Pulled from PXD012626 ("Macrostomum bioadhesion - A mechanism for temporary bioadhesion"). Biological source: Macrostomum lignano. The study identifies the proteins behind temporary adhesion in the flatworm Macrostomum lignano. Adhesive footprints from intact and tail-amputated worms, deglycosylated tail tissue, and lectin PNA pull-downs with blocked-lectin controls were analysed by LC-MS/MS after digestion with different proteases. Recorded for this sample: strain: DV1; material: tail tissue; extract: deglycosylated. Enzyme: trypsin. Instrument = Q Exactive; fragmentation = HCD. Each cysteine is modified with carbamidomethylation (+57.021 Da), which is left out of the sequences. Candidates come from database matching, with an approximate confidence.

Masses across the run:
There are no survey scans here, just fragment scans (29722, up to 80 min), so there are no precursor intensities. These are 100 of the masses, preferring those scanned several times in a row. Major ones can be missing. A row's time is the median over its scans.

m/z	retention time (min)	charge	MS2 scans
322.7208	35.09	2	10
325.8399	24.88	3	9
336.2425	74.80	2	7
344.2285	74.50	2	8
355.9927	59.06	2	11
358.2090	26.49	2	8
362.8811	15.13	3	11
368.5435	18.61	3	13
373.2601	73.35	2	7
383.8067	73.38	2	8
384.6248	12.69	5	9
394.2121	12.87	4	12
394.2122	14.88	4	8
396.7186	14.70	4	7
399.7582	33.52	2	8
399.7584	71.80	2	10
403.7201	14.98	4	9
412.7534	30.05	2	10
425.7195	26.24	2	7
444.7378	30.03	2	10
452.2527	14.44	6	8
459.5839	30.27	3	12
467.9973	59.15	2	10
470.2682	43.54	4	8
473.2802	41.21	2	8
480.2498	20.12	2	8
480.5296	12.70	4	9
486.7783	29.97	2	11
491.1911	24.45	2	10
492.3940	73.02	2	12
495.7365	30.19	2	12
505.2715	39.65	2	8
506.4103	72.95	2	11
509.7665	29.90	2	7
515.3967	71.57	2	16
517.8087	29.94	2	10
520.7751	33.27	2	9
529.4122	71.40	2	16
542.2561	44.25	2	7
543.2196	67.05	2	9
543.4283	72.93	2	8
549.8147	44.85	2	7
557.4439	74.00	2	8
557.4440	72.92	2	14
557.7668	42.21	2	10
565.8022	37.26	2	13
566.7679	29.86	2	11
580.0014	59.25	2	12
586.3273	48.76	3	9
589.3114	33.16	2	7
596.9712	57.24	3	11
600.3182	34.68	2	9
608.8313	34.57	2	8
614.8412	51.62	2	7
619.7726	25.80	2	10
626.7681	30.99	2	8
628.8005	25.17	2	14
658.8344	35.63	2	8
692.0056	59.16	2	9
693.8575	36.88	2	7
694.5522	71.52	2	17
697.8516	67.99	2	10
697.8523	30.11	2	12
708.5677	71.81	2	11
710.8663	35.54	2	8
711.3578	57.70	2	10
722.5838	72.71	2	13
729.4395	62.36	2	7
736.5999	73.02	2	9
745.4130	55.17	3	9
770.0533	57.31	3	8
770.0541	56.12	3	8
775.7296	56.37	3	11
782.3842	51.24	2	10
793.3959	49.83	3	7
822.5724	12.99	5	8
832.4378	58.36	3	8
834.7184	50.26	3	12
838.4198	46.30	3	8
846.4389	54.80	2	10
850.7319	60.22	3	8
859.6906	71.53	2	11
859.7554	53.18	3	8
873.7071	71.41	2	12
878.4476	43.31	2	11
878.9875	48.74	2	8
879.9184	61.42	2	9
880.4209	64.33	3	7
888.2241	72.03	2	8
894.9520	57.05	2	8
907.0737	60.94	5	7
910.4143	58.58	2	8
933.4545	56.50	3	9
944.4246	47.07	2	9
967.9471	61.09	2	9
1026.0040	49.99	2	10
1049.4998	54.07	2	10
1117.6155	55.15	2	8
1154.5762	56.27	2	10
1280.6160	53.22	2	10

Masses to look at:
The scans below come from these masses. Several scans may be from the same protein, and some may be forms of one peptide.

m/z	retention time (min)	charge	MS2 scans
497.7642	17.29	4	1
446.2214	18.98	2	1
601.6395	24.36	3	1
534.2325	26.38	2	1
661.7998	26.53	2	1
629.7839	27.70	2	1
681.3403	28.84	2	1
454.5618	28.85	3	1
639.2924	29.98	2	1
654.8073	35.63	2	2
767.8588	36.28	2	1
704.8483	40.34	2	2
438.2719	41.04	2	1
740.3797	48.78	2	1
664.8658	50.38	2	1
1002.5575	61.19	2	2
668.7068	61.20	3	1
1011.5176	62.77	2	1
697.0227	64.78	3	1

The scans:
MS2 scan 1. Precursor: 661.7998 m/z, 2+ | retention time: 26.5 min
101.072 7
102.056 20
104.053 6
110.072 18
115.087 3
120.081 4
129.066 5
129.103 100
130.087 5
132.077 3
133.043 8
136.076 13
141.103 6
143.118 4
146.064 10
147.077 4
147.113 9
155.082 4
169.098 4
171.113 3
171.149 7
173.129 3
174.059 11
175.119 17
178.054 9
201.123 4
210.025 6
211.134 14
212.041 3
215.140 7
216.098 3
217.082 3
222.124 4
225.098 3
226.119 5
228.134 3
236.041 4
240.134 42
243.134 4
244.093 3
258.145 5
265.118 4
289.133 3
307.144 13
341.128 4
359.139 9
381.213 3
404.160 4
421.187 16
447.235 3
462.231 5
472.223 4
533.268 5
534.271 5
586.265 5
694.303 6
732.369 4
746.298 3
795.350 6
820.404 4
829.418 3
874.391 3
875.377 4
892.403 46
Best match: [Acetyl]-MEKPTCINCK
Confidence in the match: 99%
Assigned peaks: [(129.103, "y1-H2O+"), (892.403, "y7+"), (102.056, "Imm-E"), (421.187, "y3+"), (307.144, "y2+"), (174.059, "b1+"), (146.064, "a1+"), (359.139, "PTC internal"), (147.113, "y1+"), (133.043, "Imm-C(cam)"), (104.053, "Imm-M"), (694.303, "y5+"), (795.350, "y6+"), (534.271, "y4+"), (130.087, "y1-NH3+"), (586.265, "PTCIN internal"), (472.223, "PTCI internal"), (404.160, "y3-NH3+"), (875.377, "y7-NH3+"), (341.128, "PTC-H2O internal"), (289.133, "y2-H2O+"), (874.391, "y7-H2O+"), (746.298, "PTCINC internal")]

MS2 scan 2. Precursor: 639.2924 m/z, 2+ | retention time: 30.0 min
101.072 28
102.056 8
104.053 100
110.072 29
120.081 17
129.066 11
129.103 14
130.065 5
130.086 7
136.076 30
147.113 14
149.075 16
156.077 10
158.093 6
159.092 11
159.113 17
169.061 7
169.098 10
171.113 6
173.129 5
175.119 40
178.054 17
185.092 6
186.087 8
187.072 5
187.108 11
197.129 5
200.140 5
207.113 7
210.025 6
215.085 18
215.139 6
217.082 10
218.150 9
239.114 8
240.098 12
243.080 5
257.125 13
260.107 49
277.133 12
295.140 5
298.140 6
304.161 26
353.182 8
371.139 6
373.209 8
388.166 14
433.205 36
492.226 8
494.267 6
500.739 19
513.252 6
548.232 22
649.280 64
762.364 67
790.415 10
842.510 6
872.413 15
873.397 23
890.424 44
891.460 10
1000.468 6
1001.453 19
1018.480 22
Best match: GAMQQLTDEER
Confidence in the match: 99%
Assigned peaks: [(104.053, "Imm-M"), (762.364, "y6+"), (649.280, "y5+"), (260.107, "b3+"), (890.424, "y7+"), (175.119, "y1+"), (433.205, "y3+"), (101.072, "a2+"), (304.161, "y2+"), (873.397, "y7-NH3+"), (548.232, "y4+"), (1018.480, "y8+"), (500.739, "y8-H2O++"), (1001.453, "y8-NH3+"), (872.413, "y7-H2O+"), (388.166, "b4+"), (257.125, "QQ internal"), (129.066, "b2+"), (217.082, "TD internal"), (102.056, "Imm-E"), (1000.468, "y8-H2O+"), (215.139, "LT internal"), (158.093, "y1-NH3+"), (371.139, "b4-NH3+"), (197.129, "LT-H2O internal")]

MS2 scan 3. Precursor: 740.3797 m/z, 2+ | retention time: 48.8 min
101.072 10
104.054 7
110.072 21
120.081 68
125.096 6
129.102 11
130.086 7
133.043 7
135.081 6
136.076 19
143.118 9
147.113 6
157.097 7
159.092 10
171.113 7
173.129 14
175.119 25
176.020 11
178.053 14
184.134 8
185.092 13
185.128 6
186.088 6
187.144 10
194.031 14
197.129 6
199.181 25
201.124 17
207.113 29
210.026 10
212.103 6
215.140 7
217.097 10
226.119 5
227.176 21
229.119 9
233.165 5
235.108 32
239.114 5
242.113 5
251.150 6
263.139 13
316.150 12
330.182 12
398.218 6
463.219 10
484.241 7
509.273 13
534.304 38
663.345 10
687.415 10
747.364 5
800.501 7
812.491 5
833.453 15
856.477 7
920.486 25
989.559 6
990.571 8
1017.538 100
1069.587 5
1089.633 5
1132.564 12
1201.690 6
Best match: FSLDPSGLEPVYR
Confidence in the match: 99%
Assigned peaks: [(1017.538, "y9+"), (120.081, "Imm-F"), (534.304, "y4+"), (235.108, "b2+"), (207.113, "a2+"), (920.486, "y8+"), (175.119, "y1+"), (136.076, "Imm-Y"), (201.124, "SL internal"), (833.453, "y7+"), (173.129, "SL-CO internal"), (185.092, "PS internal"), (509.273, "y9++"), (263.139, "VY internal"), (316.150, "SLD internal"), (330.182, "b3-H2O+"), (1132.564, "y10+"), (217.097, "b2-H2O+"), (663.345, "y5+"), (463.219, "b4+"), (143.118, "GL-CO internal"), (229.119, "LD internal"), (484.241, "PSGLE internal"), (171.113, "GL internal"), (157.097, "PS-CO internal"), (197.129, "PV internal"), (242.113, "PSG internal")]

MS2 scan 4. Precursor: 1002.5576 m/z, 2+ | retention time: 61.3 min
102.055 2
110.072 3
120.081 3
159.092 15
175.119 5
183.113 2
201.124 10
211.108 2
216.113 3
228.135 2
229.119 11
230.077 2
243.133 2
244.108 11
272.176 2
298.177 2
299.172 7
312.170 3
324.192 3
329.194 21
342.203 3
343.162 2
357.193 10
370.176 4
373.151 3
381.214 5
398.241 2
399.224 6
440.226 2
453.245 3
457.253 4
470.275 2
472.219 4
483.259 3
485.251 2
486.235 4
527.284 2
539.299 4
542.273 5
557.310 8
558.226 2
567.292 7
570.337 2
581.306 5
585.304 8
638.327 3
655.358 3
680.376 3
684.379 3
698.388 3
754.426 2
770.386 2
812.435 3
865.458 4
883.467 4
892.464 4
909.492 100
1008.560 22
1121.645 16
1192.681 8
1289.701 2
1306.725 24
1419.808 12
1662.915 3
Best match: EVIGWINALVPGANIQPGR
Confidence in the match: 99%
Assigned peaks: [(909.492, "y9+"), (1306.725, "y13+"), (1008.560, "y10+"), (329.194, "y3+"), (1121.645, "y11+"), (159.092, "Imm-W"), (1419.808, "y14+"), (244.108, "GW internal"), (229.119, "b2+"), (357.193, "IGW internal"), (201.124, "a2+"), (1192.681, "b11+"), (557.310, "a5+"), (585.304, "b5+"), (299.172, "INA internal"), (567.292, "b5-H2O+"), (399.224, "b4+"), (581.306, "PGANIQ internal"), (381.214, "b4-H2O+"), (175.119, "y1+"), (865.458, "b8-H2O+"), (883.467, "b8+"), (457.253, "y4+"), (892.464, "y9-NH3+"), (342.203, "b3+"), (324.192, "b3-H2O+"), (684.379, "y6+"), (812.435, "b7+"), (698.388, "b6+"), (453.245, "NIQP internal"), (216.113, "GW-CO internal"), (312.170, "y3-NH3+"), (680.376, "b6-H2O+"), (1662.915, "y16+"), (398.241, "NALV internal"), (211.108, "b2-H2O+"), (570.337, "y5+"), (1289.701, "y13-NH3+"), (228.135, "IN internal"), (102.055, "a1+"), (485.251, "WINA internal"), (470.275, "IGWI internal"), (440.226, "y4-NH3+")]

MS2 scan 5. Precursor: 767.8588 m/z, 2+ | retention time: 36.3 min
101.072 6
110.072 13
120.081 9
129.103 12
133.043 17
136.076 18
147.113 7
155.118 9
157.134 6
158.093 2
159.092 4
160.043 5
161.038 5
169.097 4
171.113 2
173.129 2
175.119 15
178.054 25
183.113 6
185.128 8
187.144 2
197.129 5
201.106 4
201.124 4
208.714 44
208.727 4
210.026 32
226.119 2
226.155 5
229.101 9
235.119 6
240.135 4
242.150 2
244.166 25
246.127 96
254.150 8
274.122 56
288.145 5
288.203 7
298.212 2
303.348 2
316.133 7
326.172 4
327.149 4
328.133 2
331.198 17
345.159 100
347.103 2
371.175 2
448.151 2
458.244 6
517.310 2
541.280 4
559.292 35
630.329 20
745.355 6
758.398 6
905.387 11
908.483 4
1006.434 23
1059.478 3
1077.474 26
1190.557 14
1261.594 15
Best match: CLALATCDAPMSPK
Confidence in the match: 99%
Assigned peaks: [(345.159, "b3+"), (246.127, "a2+"), (274.122, "b2+"), (559.292, "y5+"), (1077.474, "y10+"), (244.166, "y2+"), (1006.434, "y9+"), (630.329, "b6+"), (133.043, "a1+"), (331.198, "y3+"), (1261.594, "y12+"), (1190.557, "y11+"), (129.103, "y1-H2O+"), (905.387, "b8+"), (229.101, "PM internal"), (185.128, "LA internal"), (316.133, "PMS internal"), (147.113, "y1+"), (458.244, "b4+"), (157.134, "LA-CO internal"), (745.355, "y7+"), (226.155, "y2-H2O+"), (169.097, "AP internal"), (541.280, "y5-H2O+"), (327.149, "b3-H2O+"), (201.106, "PM-CO internal"), (448.151, "ATCD internal"), (347.103, "CDA internal"), (298.212, "LAL internal")]

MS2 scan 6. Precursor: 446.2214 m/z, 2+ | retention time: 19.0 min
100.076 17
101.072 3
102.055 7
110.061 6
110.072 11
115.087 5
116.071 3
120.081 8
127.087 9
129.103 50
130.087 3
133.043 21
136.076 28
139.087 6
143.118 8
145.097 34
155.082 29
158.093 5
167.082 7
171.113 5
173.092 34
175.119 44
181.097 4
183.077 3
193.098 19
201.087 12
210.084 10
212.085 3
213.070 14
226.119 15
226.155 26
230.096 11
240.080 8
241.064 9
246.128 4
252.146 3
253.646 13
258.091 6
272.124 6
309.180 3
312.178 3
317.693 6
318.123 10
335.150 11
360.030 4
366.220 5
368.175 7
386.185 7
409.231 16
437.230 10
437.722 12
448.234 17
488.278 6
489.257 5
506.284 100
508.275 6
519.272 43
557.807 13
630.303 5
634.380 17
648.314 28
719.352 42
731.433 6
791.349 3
Best match: ATAEAICR
Confidence in the match: 99%
Assigned peaks: [(175.119, "y1+"), (519.272, "y4+"), (719.352, "y6+"), (145.097, "a2+"), (173.092, "b2+"), (155.082, "b2-H2O+"), (648.314, "y5+"), (133.043, "Imm-C(cam)"), (448.234, "y3+"), (226.119, "b3-H2O+"), (335.150, "y2+"), (318.123, "y2-NH3+"), (102.055, "Imm-E"), (272.124, "AEA internal"), (158.093, "y1-NH3+"), (630.303, "y5-H2O+")]

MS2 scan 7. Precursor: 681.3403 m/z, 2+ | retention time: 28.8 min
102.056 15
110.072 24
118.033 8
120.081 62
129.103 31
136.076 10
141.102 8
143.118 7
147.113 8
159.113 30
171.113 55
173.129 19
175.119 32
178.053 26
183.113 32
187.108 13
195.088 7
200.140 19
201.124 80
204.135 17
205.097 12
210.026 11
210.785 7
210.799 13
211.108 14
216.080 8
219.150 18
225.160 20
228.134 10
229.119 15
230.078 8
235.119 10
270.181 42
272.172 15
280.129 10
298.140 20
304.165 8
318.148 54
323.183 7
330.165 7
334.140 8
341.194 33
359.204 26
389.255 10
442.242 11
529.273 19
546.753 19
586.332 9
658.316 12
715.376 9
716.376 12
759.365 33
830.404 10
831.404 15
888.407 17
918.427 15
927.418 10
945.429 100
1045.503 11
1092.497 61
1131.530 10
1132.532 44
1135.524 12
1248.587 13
Best match: IGVFGETESTHGK
Confidence in the match: 99%
Assigned peaks: [(945.429, "y9+"), (120.081, "Imm-F"), (1092.497, "y10+"), (171.113, "b2+"), (270.181, "b3+"), (759.365, "y7+"), (341.194, "y3+"), (129.103, "y1-H2O+"), (110.072, "Imm-H"), (529.273, "y5+"), (546.753, "y10++"), (204.135, "y2+"), (888.407, "y8+"), (102.056, "Imm-E"), (1248.587, "y12+"), (187.108, "y2-NH3+"), (205.097, "FG internal"), (658.316, "y6+"), (442.242, "y4+"), (927.418, "y9-H2O+"), (147.113, "y1+"), (304.165, "GVF internal"), (334.140, "FGE internal"), (195.088, "HG internal"), (323.183, "y3-H2O+"), (143.118, "a2+")]

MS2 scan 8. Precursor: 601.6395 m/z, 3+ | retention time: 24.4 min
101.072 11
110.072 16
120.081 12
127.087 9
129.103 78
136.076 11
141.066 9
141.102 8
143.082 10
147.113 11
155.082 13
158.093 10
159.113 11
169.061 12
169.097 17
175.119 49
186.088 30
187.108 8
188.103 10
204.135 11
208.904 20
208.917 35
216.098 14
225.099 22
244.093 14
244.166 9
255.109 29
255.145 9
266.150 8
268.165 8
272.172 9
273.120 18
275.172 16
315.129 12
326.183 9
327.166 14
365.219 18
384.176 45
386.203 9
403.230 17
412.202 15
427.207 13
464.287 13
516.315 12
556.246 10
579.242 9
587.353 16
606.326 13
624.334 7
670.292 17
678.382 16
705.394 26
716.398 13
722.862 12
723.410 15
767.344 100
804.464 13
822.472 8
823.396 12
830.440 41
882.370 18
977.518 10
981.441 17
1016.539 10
Best match: ETKPPAVVVDPNEHDR
Confidence in the match: 99%
Assigned peaks: [(767.344, "y6+"), (175.119, "y1+"), (384.176, "y6++"), (705.394, "b7-H2O+"), (365.219, "PPAV internal"), (882.370, "y7+"), (273.120, "y2-NH3+"), (403.230, "b8-NH3++"), (670.292, "y5+"), (981.441, "y8+"), (110.072, "Imm-H"), (723.410, "b7+"), (606.326, "b6-H2O+"), (427.207, "y3+"), (804.464, "b8-H2O+"), (464.287, "PPAVV internal"), (722.862, "y13++"), (158.093, "y1-NH3+"), (556.246, "y4+"), (268.165, "PAV internal"), (266.150, "PPA internal"), (822.472, "b8+"), (624.334, "b6+")]

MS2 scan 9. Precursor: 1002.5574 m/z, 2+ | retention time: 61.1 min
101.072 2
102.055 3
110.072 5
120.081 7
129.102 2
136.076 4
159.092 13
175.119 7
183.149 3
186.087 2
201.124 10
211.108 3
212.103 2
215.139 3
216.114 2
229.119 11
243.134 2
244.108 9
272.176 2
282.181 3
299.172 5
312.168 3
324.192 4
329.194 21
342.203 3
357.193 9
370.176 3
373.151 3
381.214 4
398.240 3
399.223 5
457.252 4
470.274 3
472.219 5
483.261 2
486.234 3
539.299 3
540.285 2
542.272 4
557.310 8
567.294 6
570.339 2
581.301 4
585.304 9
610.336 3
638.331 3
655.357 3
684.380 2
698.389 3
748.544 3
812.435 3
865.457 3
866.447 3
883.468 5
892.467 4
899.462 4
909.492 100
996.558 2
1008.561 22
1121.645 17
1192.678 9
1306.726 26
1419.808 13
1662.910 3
Same precursor as scan 4 and at about the same time. Recurring here: scan 4's y5+, y6+, y9+, y10+, y11+, y13+, y14+ and y16+.
Best match: EVIGWINALVPGANIQPGR
Confidence in the match: 99%
Assigned peaks: [(909.492, "y9+"), (1306.726, "y13+"), (1008.561, "y10+"), (329.194, "y3+"), (1121.645, "y11+"), (1419.808, "y14+"), (159.092, "Imm-W"), (229.119, "b2+"), (201.124, "a2+"), (585.304, "b5+"), (244.108, "GW internal"), (1192.678, "b11+"), (357.193, "IGW internal"), (557.310, "a5+"), (175.119, "y1+"), (567.294, "b5-H2O+"), (399.223, "b4+"), (299.172, "INA internal"), (883.468, "b8+"), (581.301, "PGANIQ internal"), (324.192, "b3-H2O+"), (457.252, "y4+"), (892.467, "y9-NH3+"), (381.214, "b4-H2O+"), (865.457, "b8-H2O+"), (1662.910, "y16+"), (812.435, "b7+"), (866.447, "b8-NH3+"), (102.055, "a1+"), (211.108, "b2-H2O+"), (698.389, "b6+"), (342.203, "b3+"), (470.274, "IGWI internal"), (312.168, "y3-NH3+"), (398.240, "NALV internal"), (216.114, "GW-CO internal"), (996.558, "b9+"), (684.380, "y6+"), (101.072, "Imm-Q"), (186.087, "NA internal"), (570.339, "y5+")]

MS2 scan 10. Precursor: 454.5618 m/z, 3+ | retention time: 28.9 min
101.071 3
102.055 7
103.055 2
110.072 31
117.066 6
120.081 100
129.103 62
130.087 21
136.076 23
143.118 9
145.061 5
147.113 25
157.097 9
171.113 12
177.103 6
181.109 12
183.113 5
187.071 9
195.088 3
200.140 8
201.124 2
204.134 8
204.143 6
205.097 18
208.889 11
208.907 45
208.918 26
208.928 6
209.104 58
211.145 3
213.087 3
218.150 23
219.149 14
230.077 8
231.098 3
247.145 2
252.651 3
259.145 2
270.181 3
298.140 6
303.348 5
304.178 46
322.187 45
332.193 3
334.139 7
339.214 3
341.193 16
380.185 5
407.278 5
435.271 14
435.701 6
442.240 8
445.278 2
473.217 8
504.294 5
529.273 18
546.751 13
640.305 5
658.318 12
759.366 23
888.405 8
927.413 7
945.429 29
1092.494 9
Same neutral mass as scan 7, in a different charge state and at about the same time. Shared peaks include scan 7's y4+, y5+, y6+, y7+, y8+, y9+, y10+ and y10++.
Best match: IGVFGETESTHGK
Confidence in the match: 99%
Assigned peaks: [(120.081, "Imm-F"), (129.103, "y1-H2O+"), (110.072, "Imm-H"), (945.429, "y9+"), (147.113, "y1+"), (759.366, "y7+"), (130.087, "y1-NH3+"), (205.097, "FG internal"), (529.273, "y5+"), (341.193, "y3+"), (219.149, "VF-CO internal"), (546.751, "y10++"), (171.113, "b2+"), (658.318, "y6+"), (1092.494, "y10+"), (187.071, "GE internal"), (157.097, "GV internal"), (143.118, "a2+"), (442.240, "y4+"), (888.405, "y8+"), (204.134, "y2+"), (473.217, "y9++"), (927.413, "y9-H2O+"), (334.139, "FGE internal"), (102.055, "Imm-E"), (177.103, "FG-CO internal"), (435.701, "y8-H2O++"), (380.185, "y7++"), (640.305, "y6-H2O+"), (195.088, "HG internal"), (231.098, "ET internal"), (213.087, "ET-H2O internal"), (270.181, "b3+"), (247.145, "VF internal")]

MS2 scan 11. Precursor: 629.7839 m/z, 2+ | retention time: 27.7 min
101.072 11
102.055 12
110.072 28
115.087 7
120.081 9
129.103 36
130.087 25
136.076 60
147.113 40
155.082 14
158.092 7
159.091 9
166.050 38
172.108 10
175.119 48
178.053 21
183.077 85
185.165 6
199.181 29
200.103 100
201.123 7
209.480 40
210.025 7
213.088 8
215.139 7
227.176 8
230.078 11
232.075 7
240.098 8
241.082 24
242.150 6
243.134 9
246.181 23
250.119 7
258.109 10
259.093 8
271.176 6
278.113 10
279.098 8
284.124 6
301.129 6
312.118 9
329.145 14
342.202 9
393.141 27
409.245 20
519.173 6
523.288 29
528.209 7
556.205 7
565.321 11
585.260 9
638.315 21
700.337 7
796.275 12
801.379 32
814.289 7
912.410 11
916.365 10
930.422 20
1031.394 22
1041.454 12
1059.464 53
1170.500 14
Best match: AQEEYDNYVK
Confidence in the match: 99%
Assigned peaks: [(200.103, "b2+"), (183.077, "b2-NH3+"), (136.076, "Imm-Y"), (1059.464, "y8+"), (147.113, "y1+"), (129.103, "y1-H2O+"), (801.379, "y6+"), (523.288, "y4+"), (393.141, "YDN internal"), (130.087, "y1-NH3+"), (241.082, "EE-H2O internal"), (246.181, "y2+"), (638.315, "y5+"), (930.422, "y7+"), (409.245, "y3+"), (1170.500, "y9-NH3+"), (329.145, "b3+"), (102.055, "Imm-E"), (1041.454, "y8-H2O+"), (912.410, "y7-H2O+"), (101.072, "Imm-Q"), (230.078, "DN internal"), (278.113, "NY internal"), (258.109, "QE internal"), (172.108, "a2+"), (312.118, "b3-NH3+"), (585.260, "y9-H2O++"), (279.098, "YD internal"), (259.093, "EE internal"), (240.098, "QE-H2O internal"), (556.205, "YDNY internal"), (250.119, "NY-CO internal")]

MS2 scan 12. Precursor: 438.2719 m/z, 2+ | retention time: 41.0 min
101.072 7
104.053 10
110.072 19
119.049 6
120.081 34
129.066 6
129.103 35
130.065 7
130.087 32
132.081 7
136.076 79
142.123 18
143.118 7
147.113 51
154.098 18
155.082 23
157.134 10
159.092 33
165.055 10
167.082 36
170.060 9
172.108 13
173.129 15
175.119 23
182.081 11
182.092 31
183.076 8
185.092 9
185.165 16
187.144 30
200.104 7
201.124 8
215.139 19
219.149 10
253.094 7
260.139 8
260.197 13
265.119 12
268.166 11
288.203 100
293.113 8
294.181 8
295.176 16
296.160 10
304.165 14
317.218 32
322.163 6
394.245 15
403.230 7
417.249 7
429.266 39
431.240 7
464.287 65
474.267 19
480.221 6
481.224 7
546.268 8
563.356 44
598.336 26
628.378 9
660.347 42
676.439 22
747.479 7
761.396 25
Best match: QAIVFGLK
Confidence in the match: 99%
Assigned peaks: [(464.287, "y4+"), (147.113, "y1+"), (563.356, "y5+"), (429.266, "precursor-H2O++"), (129.103, "y1-H2O+"), (120.081, "Imm-F"), (317.218, "y3+"), (130.087, "y1-NH3+"), (182.092, "b2-H2O+"), (598.336, "b6-H2O+"), (676.439, "y6+"), (295.176, "b3-H2O+"), (394.245, "b4-H2O+"), (304.165, "VFG internal"), (260.197, "y2+"), (172.108, "a2+"), (296.160, "b3-NH3+"), (183.076, "b2-NH3+"), (747.479, "y7+"), (101.072, "a1+"), (200.104, "b2+"), (417.249, "IVFG internal")]

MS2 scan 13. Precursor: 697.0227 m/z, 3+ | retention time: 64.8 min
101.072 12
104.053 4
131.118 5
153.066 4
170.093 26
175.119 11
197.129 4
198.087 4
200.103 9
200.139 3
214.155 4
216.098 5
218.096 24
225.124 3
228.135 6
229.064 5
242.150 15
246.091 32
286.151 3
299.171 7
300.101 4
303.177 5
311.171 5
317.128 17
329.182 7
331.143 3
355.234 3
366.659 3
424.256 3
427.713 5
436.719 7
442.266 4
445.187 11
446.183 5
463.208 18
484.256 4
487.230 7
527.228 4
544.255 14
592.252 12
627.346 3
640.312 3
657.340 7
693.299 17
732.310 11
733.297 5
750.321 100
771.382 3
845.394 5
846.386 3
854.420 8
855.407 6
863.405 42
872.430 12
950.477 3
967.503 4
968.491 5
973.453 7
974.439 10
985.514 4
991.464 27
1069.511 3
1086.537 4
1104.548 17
Best match: NMAQVLNTLLQLGTECQR
Confidence in the match: 99%
Assigned peaks: [(750.321, "y6+"), (863.405, "y7+"), (246.091, "b2+"), (991.464, "y8+"), (218.096, "a2+"), (463.208, "y3+"), (317.128, "b3+"), (693.299, "y5+"), (1104.548, "y9+"), (242.150, "LQ internal"), (544.255, "b5+"), (592.252, "y4+"), (872.430, "b8+"), (101.072, "Imm-Q"), (175.119, "y1+"), (445.187, "b4+"), (732.310, "y6-H2O+"), (974.439, "y8-NH3+"), (200.103, "AQ internal"), (854.420, "b8-H2O+"), (299.171, "AQV internal"), (657.340, "b6+"), (329.182, "LNT internal"), (487.230, "y8-H2O++"), (973.453, "y8-H2O+"), (228.135, "QV internal"), (855.407, "b8-NH3+"), (845.394, "y7-H2O+"), (311.171, "LNT-H2O internal"), (229.064, "b2-NH3+"), (733.297, "y6-NH3+"), (968.491, "b9-NH3+"), (446.183, "y3-NH3+"), (216.098, "NT internal"), (303.177, "y2+"), (214.155, "LQ-CO internal"), (198.087, "NT-H2O internal"), (985.514, "b9+"), (967.503, "b9-H2O+"), (300.101, "b3-NH3+"), (527.228, "b5-NH3+"), (104.053, "Imm-M"), (1086.537, "y9-H2O+"), (442.266, "LNTL internal"), (286.151, "y2-NH3+"), (640.312, "b6-NH3+"), (771.382, "b7+"), (366.659, "y6-H2O++"), (200.139, "QV-CO internal"), (331.143, "MAQ internal"), (355.234, "LLQ internal"), (846.386, "y7-NH3+")]

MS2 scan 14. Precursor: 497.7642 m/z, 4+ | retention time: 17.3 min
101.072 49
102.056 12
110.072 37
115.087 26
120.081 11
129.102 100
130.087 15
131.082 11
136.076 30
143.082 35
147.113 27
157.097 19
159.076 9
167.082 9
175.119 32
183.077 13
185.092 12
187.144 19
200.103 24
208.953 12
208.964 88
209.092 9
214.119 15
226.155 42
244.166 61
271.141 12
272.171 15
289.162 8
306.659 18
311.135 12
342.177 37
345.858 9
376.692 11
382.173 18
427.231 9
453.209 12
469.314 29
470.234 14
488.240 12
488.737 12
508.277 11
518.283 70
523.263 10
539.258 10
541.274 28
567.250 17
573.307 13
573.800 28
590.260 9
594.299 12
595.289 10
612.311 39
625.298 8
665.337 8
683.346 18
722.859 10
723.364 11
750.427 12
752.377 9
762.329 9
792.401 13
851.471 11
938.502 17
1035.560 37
Best match: QQAAAAAAAAQPSTSGHPKPK
Confidence in the match: 98%
Assigned peaks: [(129.102, "y1-H2O+"), (518.283, "y10++"), (244.166, "y2+"), (101.072, "a1+"), (226.155, "y2-H2O+"), (612.311, "b7+"), (110.072, "Imm-H"), (342.177, "QAAA internal"), (1035.560, "y10+"), (143.082, "AA internal"), (469.314, "y4+"), (541.274, "b6+"), (573.800, "y11-NH3++"), (147.113, "y1+"), (115.087, "AA-CO internal"), (200.103, "QA internal"), (157.097, "PS-CO internal"), (683.346, "b8+"), (382.173, "b4-NH3+"), (567.250, "PSTSGH internal"), (938.502, "y9+"), (130.087, "y1-NH3+"), (214.119, "AAA internal"), (470.234, "b5+"), (573.307, "y11-H2O++"), (185.092, "PS internal"), (750.427, "y7+"), (271.141, "QAA internal"), (594.299, "b7-H2O+"), (311.135, "b3-NH3+"), (453.209, "b5-NH3+"), (851.471, "y8+"), (523.263, "b6-H2O+"), (595.289, "b7-NH3+"), (345.858, "y10+++"), (167.082, "PS-H2O internal"), (665.337, "b8-H2O+")]

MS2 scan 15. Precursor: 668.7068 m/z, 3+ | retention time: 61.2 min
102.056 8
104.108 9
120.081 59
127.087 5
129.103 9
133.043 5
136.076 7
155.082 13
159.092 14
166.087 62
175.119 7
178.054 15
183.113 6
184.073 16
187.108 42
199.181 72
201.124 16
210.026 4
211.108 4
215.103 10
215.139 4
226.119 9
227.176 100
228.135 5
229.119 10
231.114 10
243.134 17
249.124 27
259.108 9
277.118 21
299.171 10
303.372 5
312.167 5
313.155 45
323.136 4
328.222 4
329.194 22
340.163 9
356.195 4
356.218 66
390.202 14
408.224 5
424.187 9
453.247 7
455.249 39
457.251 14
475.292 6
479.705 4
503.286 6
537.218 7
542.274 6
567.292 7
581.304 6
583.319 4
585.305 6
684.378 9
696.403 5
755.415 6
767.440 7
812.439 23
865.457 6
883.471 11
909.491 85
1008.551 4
Same neutral mass as scan 9, in a different charge state and at about the same time. Shared peaks include scan 9's b7+, b8+, y1+, y3+, y4+, y6+, y9+ and y10+.
Best match: EVIGWINALVPGANIQPGR
Confidence in the match: 99%
Assigned peaks: [(909.491, "y9+"), (455.249, "y9++"), (812.439, "b7+"), (329.194, "y3+"), (201.124, "a2+"), (159.092, "Imm-W"), (457.251, "y4+"), (883.471, "b8+"), (229.119, "b2+"), (299.171, "INA internal"), (340.163, "PGAN internal"), (226.119, "PGA internal"), (684.378, "y6+"), (102.056, "a1+"), (175.119, "y1+"), (453.247, "NIQP internal"), (567.292, "b5-H2O+"), (755.415, "y7+"), (581.304, "PGANIQ internal"), (585.305, "b5+"), (865.457, "b8-H2O+"), (312.167, "y3-NH3+"), (1008.551, "y10+"), (211.108, "b2-H2O+"), (356.195, "NIQ internal")]

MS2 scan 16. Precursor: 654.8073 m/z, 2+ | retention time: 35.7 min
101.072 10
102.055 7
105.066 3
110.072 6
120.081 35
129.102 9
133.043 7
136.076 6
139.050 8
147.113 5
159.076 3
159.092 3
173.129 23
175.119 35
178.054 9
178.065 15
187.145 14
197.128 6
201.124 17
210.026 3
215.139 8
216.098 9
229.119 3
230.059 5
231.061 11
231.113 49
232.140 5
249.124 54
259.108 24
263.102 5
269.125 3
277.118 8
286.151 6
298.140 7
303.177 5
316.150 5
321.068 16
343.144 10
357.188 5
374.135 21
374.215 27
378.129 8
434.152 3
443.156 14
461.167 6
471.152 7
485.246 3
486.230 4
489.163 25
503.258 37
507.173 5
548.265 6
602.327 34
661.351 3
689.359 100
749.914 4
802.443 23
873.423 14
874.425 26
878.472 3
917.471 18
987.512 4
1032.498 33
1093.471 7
Best match: EFDDLSVEAQR
Confidence in the match: 99%
Assigned peaks: [(689.359, "y6+"), (249.124, "a2+"), (503.258, "y4+"), (175.119, "y1+"), (120.081, "Imm-F"), (602.327, "y5+"), (1032.498, "y9+"), (374.215, "y3+"), (489.163, "b4-H2O+"), (259.108, "b2-H2O+"), (173.129, "LS-CO internal"), (802.443, "y7+"), (374.135, "b3-H2O+"), (917.471, "y8+"), (201.124, "LS internal"), (231.061, "DD internal"), (101.072, "Imm-Q"), (277.118, "b2+"), (378.129, "FDD internal"), (102.055, "a1+"), (298.140, "DLS-H2O internal"), (286.151, "y2-NH3+"), (303.177, "y2+"), (263.102, "FD internal"), (316.150, "DLS internal"), (507.173, "b4+"), (357.188, "y3-NH3+"), (486.230, "y4-NH3+"), (229.119, "DL internal"), (485.246, "y4-H2O+")]

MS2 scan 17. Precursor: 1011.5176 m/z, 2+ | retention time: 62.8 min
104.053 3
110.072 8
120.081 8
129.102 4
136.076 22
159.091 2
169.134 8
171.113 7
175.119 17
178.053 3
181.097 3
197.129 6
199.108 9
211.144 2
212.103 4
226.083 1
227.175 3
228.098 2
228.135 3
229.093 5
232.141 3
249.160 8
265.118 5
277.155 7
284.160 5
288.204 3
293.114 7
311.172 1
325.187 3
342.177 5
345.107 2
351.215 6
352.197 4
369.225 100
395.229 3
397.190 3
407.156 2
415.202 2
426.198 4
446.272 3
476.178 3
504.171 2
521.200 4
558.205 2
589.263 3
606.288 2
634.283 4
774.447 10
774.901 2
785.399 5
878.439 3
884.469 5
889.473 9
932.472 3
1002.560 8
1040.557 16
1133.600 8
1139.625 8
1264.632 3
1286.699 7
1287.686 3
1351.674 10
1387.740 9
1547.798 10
Best match: YENNLTFVGVVGMLDPPR with an M+1 precursor
Confidence in the match: 99%
Assigned peaks: [(369.225, "y3+"), (136.076, "Imm-Y"), (175.119, "y1+"), (1040.557, "y10+"), (1387.740, "y13+"), (120.081, "Imm-F"), (1139.625, "y11+"), (293.114, "b2+"), (1286.699, "y12+"), (351.215, "y3-H2O+"), (342.177, "NNL internal"), (785.399, "y7+"), (265.118, "a2+"), (884.469, "y8+"), (229.093, "NN internal"), (352.197, "y3-NH3+"), (521.200, "b4+"), (634.283, "b5+"), (104.053, "Imm-M"), (228.135, "NL internal"), (504.171, "b4-NH3+"), (606.288, "a5+"), (407.156, "b3+")]

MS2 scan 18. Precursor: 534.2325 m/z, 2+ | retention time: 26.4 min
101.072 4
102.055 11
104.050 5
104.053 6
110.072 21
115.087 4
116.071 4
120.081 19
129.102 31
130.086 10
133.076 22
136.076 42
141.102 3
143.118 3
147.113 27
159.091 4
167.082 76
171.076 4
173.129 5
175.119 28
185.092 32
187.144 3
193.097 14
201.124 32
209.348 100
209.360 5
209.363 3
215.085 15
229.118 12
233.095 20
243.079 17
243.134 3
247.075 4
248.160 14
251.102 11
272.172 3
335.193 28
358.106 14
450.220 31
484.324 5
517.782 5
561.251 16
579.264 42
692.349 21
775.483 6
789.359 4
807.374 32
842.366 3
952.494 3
Best match: EMDLEDSTK
Confidence in the match: 99%
Assigned peaks: [(579.264, "y5+"), (807.374, "y7+"), (450.220, "y4+"), (129.102, "y1-H2O+"), (335.193, "y3+"), (147.113, "y1+"), (692.349, "y6+"), (233.095, "a2+"), (243.079, "b2-H2O+"), (561.251, "y5-H2O+"), (248.160, "y2+"), (358.106, "b3-H2O+"), (102.055, "a1+"), (130.086, "y1-NH3+"), (104.053, "Imm-M"), (789.359, "y7-H2O+")]

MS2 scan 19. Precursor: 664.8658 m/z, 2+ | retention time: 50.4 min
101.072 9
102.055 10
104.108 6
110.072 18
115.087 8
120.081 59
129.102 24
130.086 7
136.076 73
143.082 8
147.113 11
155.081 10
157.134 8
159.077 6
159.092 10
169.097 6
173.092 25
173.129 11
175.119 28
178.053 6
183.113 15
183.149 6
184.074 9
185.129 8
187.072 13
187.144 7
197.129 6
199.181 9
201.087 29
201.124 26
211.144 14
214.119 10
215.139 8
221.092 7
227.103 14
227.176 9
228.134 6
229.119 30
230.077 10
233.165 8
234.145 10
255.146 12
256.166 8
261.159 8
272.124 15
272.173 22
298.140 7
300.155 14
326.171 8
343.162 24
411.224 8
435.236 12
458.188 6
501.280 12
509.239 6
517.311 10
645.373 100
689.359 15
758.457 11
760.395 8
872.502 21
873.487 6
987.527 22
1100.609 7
Best match: LDIDNLPIYPR
Confidence in the match: 99%
Assigned peaks: [(645.373, "y5+"), (136.076, "Imm-Y"), (229.119, "b2+"), (175.119, "y1+"), (201.124, "a2+"), (343.162, "IDN internal"), (987.527, "y8+"), (272.173, "y2+"), (872.502, "y7+"), (435.236, "y3+"), (255.146, "y2-NH3+"), (758.457, "y6+"), (1100.609, "y9+"), (458.188, "DIDN internal")]

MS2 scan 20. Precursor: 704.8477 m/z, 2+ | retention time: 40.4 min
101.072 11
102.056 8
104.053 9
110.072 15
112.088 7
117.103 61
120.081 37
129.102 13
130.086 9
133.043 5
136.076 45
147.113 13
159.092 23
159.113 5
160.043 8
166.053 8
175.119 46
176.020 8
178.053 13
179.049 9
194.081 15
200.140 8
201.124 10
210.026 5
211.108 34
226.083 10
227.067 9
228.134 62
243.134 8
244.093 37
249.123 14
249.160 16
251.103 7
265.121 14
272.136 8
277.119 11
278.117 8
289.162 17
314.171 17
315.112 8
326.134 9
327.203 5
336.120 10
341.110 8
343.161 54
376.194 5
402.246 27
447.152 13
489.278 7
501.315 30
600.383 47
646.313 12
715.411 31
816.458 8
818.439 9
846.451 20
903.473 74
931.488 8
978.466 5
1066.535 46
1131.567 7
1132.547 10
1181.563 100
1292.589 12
Best match: VQDYGMDVVINR
Confidence in the match: 99%
Assigned peaks: [(1181.563, "y10+"), (903.473, "y8+"), (228.134, "b2+"), (343.161, "b3+"), (600.383, "y5+"), (1066.535, "y9+"), (175.119, "y1+"), (136.076, "Imm-Y"), (244.093, "QD internal"), (211.108, "b2-NH3+"), (715.411, "y6+"), (501.315, "y4+"), (402.246, "y3+"), (846.451, "y7+"), (314.171, "DVV internal"), (289.162, "y2+"), (1292.589, "y11-NH3+"), (646.313, "y11-H2O++"), (101.072, "Imm-Q"), (336.120, "DYG internal"), (104.053, "Imm-M"), (326.134, "b3-NH3+"), (200.140, "a2+"), (272.136, "y2-NH3+"), (112.088, "Imm-R-NH3"), (327.203, "VIN internal")]

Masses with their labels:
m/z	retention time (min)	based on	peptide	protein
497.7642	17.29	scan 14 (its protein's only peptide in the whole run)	QQAAAAAAAAQPSTSGHPKPK	Transporter (A0A1I8GI80) (rests on one peptide)
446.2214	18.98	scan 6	ATAEAICR	Calcium-transporting ATPase (A0A267G669)
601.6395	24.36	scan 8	ETKPPAVVVDPNEHDR	Enkurin domain-containing protein (A0A1I8IGU2)
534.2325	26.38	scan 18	EMDLEDSTK	Calcium-transporting ATPase (A0A267G669)
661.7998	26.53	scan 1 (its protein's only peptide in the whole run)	[Acetyl]-MEKPTCINCK	Uncharacterized protein (A0A267EQF3) (rests on one peptide)
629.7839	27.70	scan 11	AQEEYDNYVK	Enkurin domain-containing protein (A0A1I8IGU2)
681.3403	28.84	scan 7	IGVFGETESTHGK	Calcium-transporting ATPase (A0A267G669)
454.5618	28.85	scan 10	IGVFGETESTHGK	Calcium-transporting ATPase (A0A267G669)
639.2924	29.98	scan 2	GAMQQLTDEER	Enkurin domain-containing protein (A0A1I8IGU2)
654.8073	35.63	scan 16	EFDDLSVEAQR	Calcium-transporting ATPase (A0A267G669)
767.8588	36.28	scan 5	CLALATCDAPMSPK	Calcium-transporting ATPase (A0A267G669)
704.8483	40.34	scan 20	VQDYGMDVVINR	Calponin (A0A267EGI1)
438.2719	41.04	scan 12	QAIVFGLK	Enkurin domain-containing protein (A0A1I8IGU2)
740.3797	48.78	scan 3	FSLDPSGLEPVYR	Enkurin domain-containing protein (A0A1I8IGU2)
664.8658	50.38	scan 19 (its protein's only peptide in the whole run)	LDIDNLPIYPR	Pyruvate kinase (A0A1I8GIZ3) (rests on one peptide)
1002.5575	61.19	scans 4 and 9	EVIGWINALVPGANIQPGR	Calponin (A0A267EGI1)
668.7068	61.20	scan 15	EVIGWINALVPGANIQPGR	Calponin (A0A267EGI1)
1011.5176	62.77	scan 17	YENNLTFVGVVGMLDPPR with an M+1 precursor	Calcium-transporting ATPase (A0A267G669)
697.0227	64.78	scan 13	NMAQVLNTLLQLGTECQR	Calponin (A0A267EGI1)

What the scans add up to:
- Scans 2, 3, 8, 11 and 12: 5 peptides of Enkurin domain-containing protein (A0A1I8IGU2). These scans cover residues 181-196, 252-264, 286-295 and 301-319 of its 753 residues.
- Scans 4, 9, 13, 15 and 20: 3 peptides of Calponin (BOX15_Mlig024485g1, A0A267EGI1). These scans cover residues 5-16, 29-47 and 128-145 of its 364 residues.
- Scans 5, 6, 7, 10, 16, 17 and 18: 6 peptides of Calcium-transporting ATPase (BOX15_Mlig019375g6, A0A267G669). These scans cover residues 559-581, 585-602, 628-635, 637-649 and 655-665 of its 1000 residues.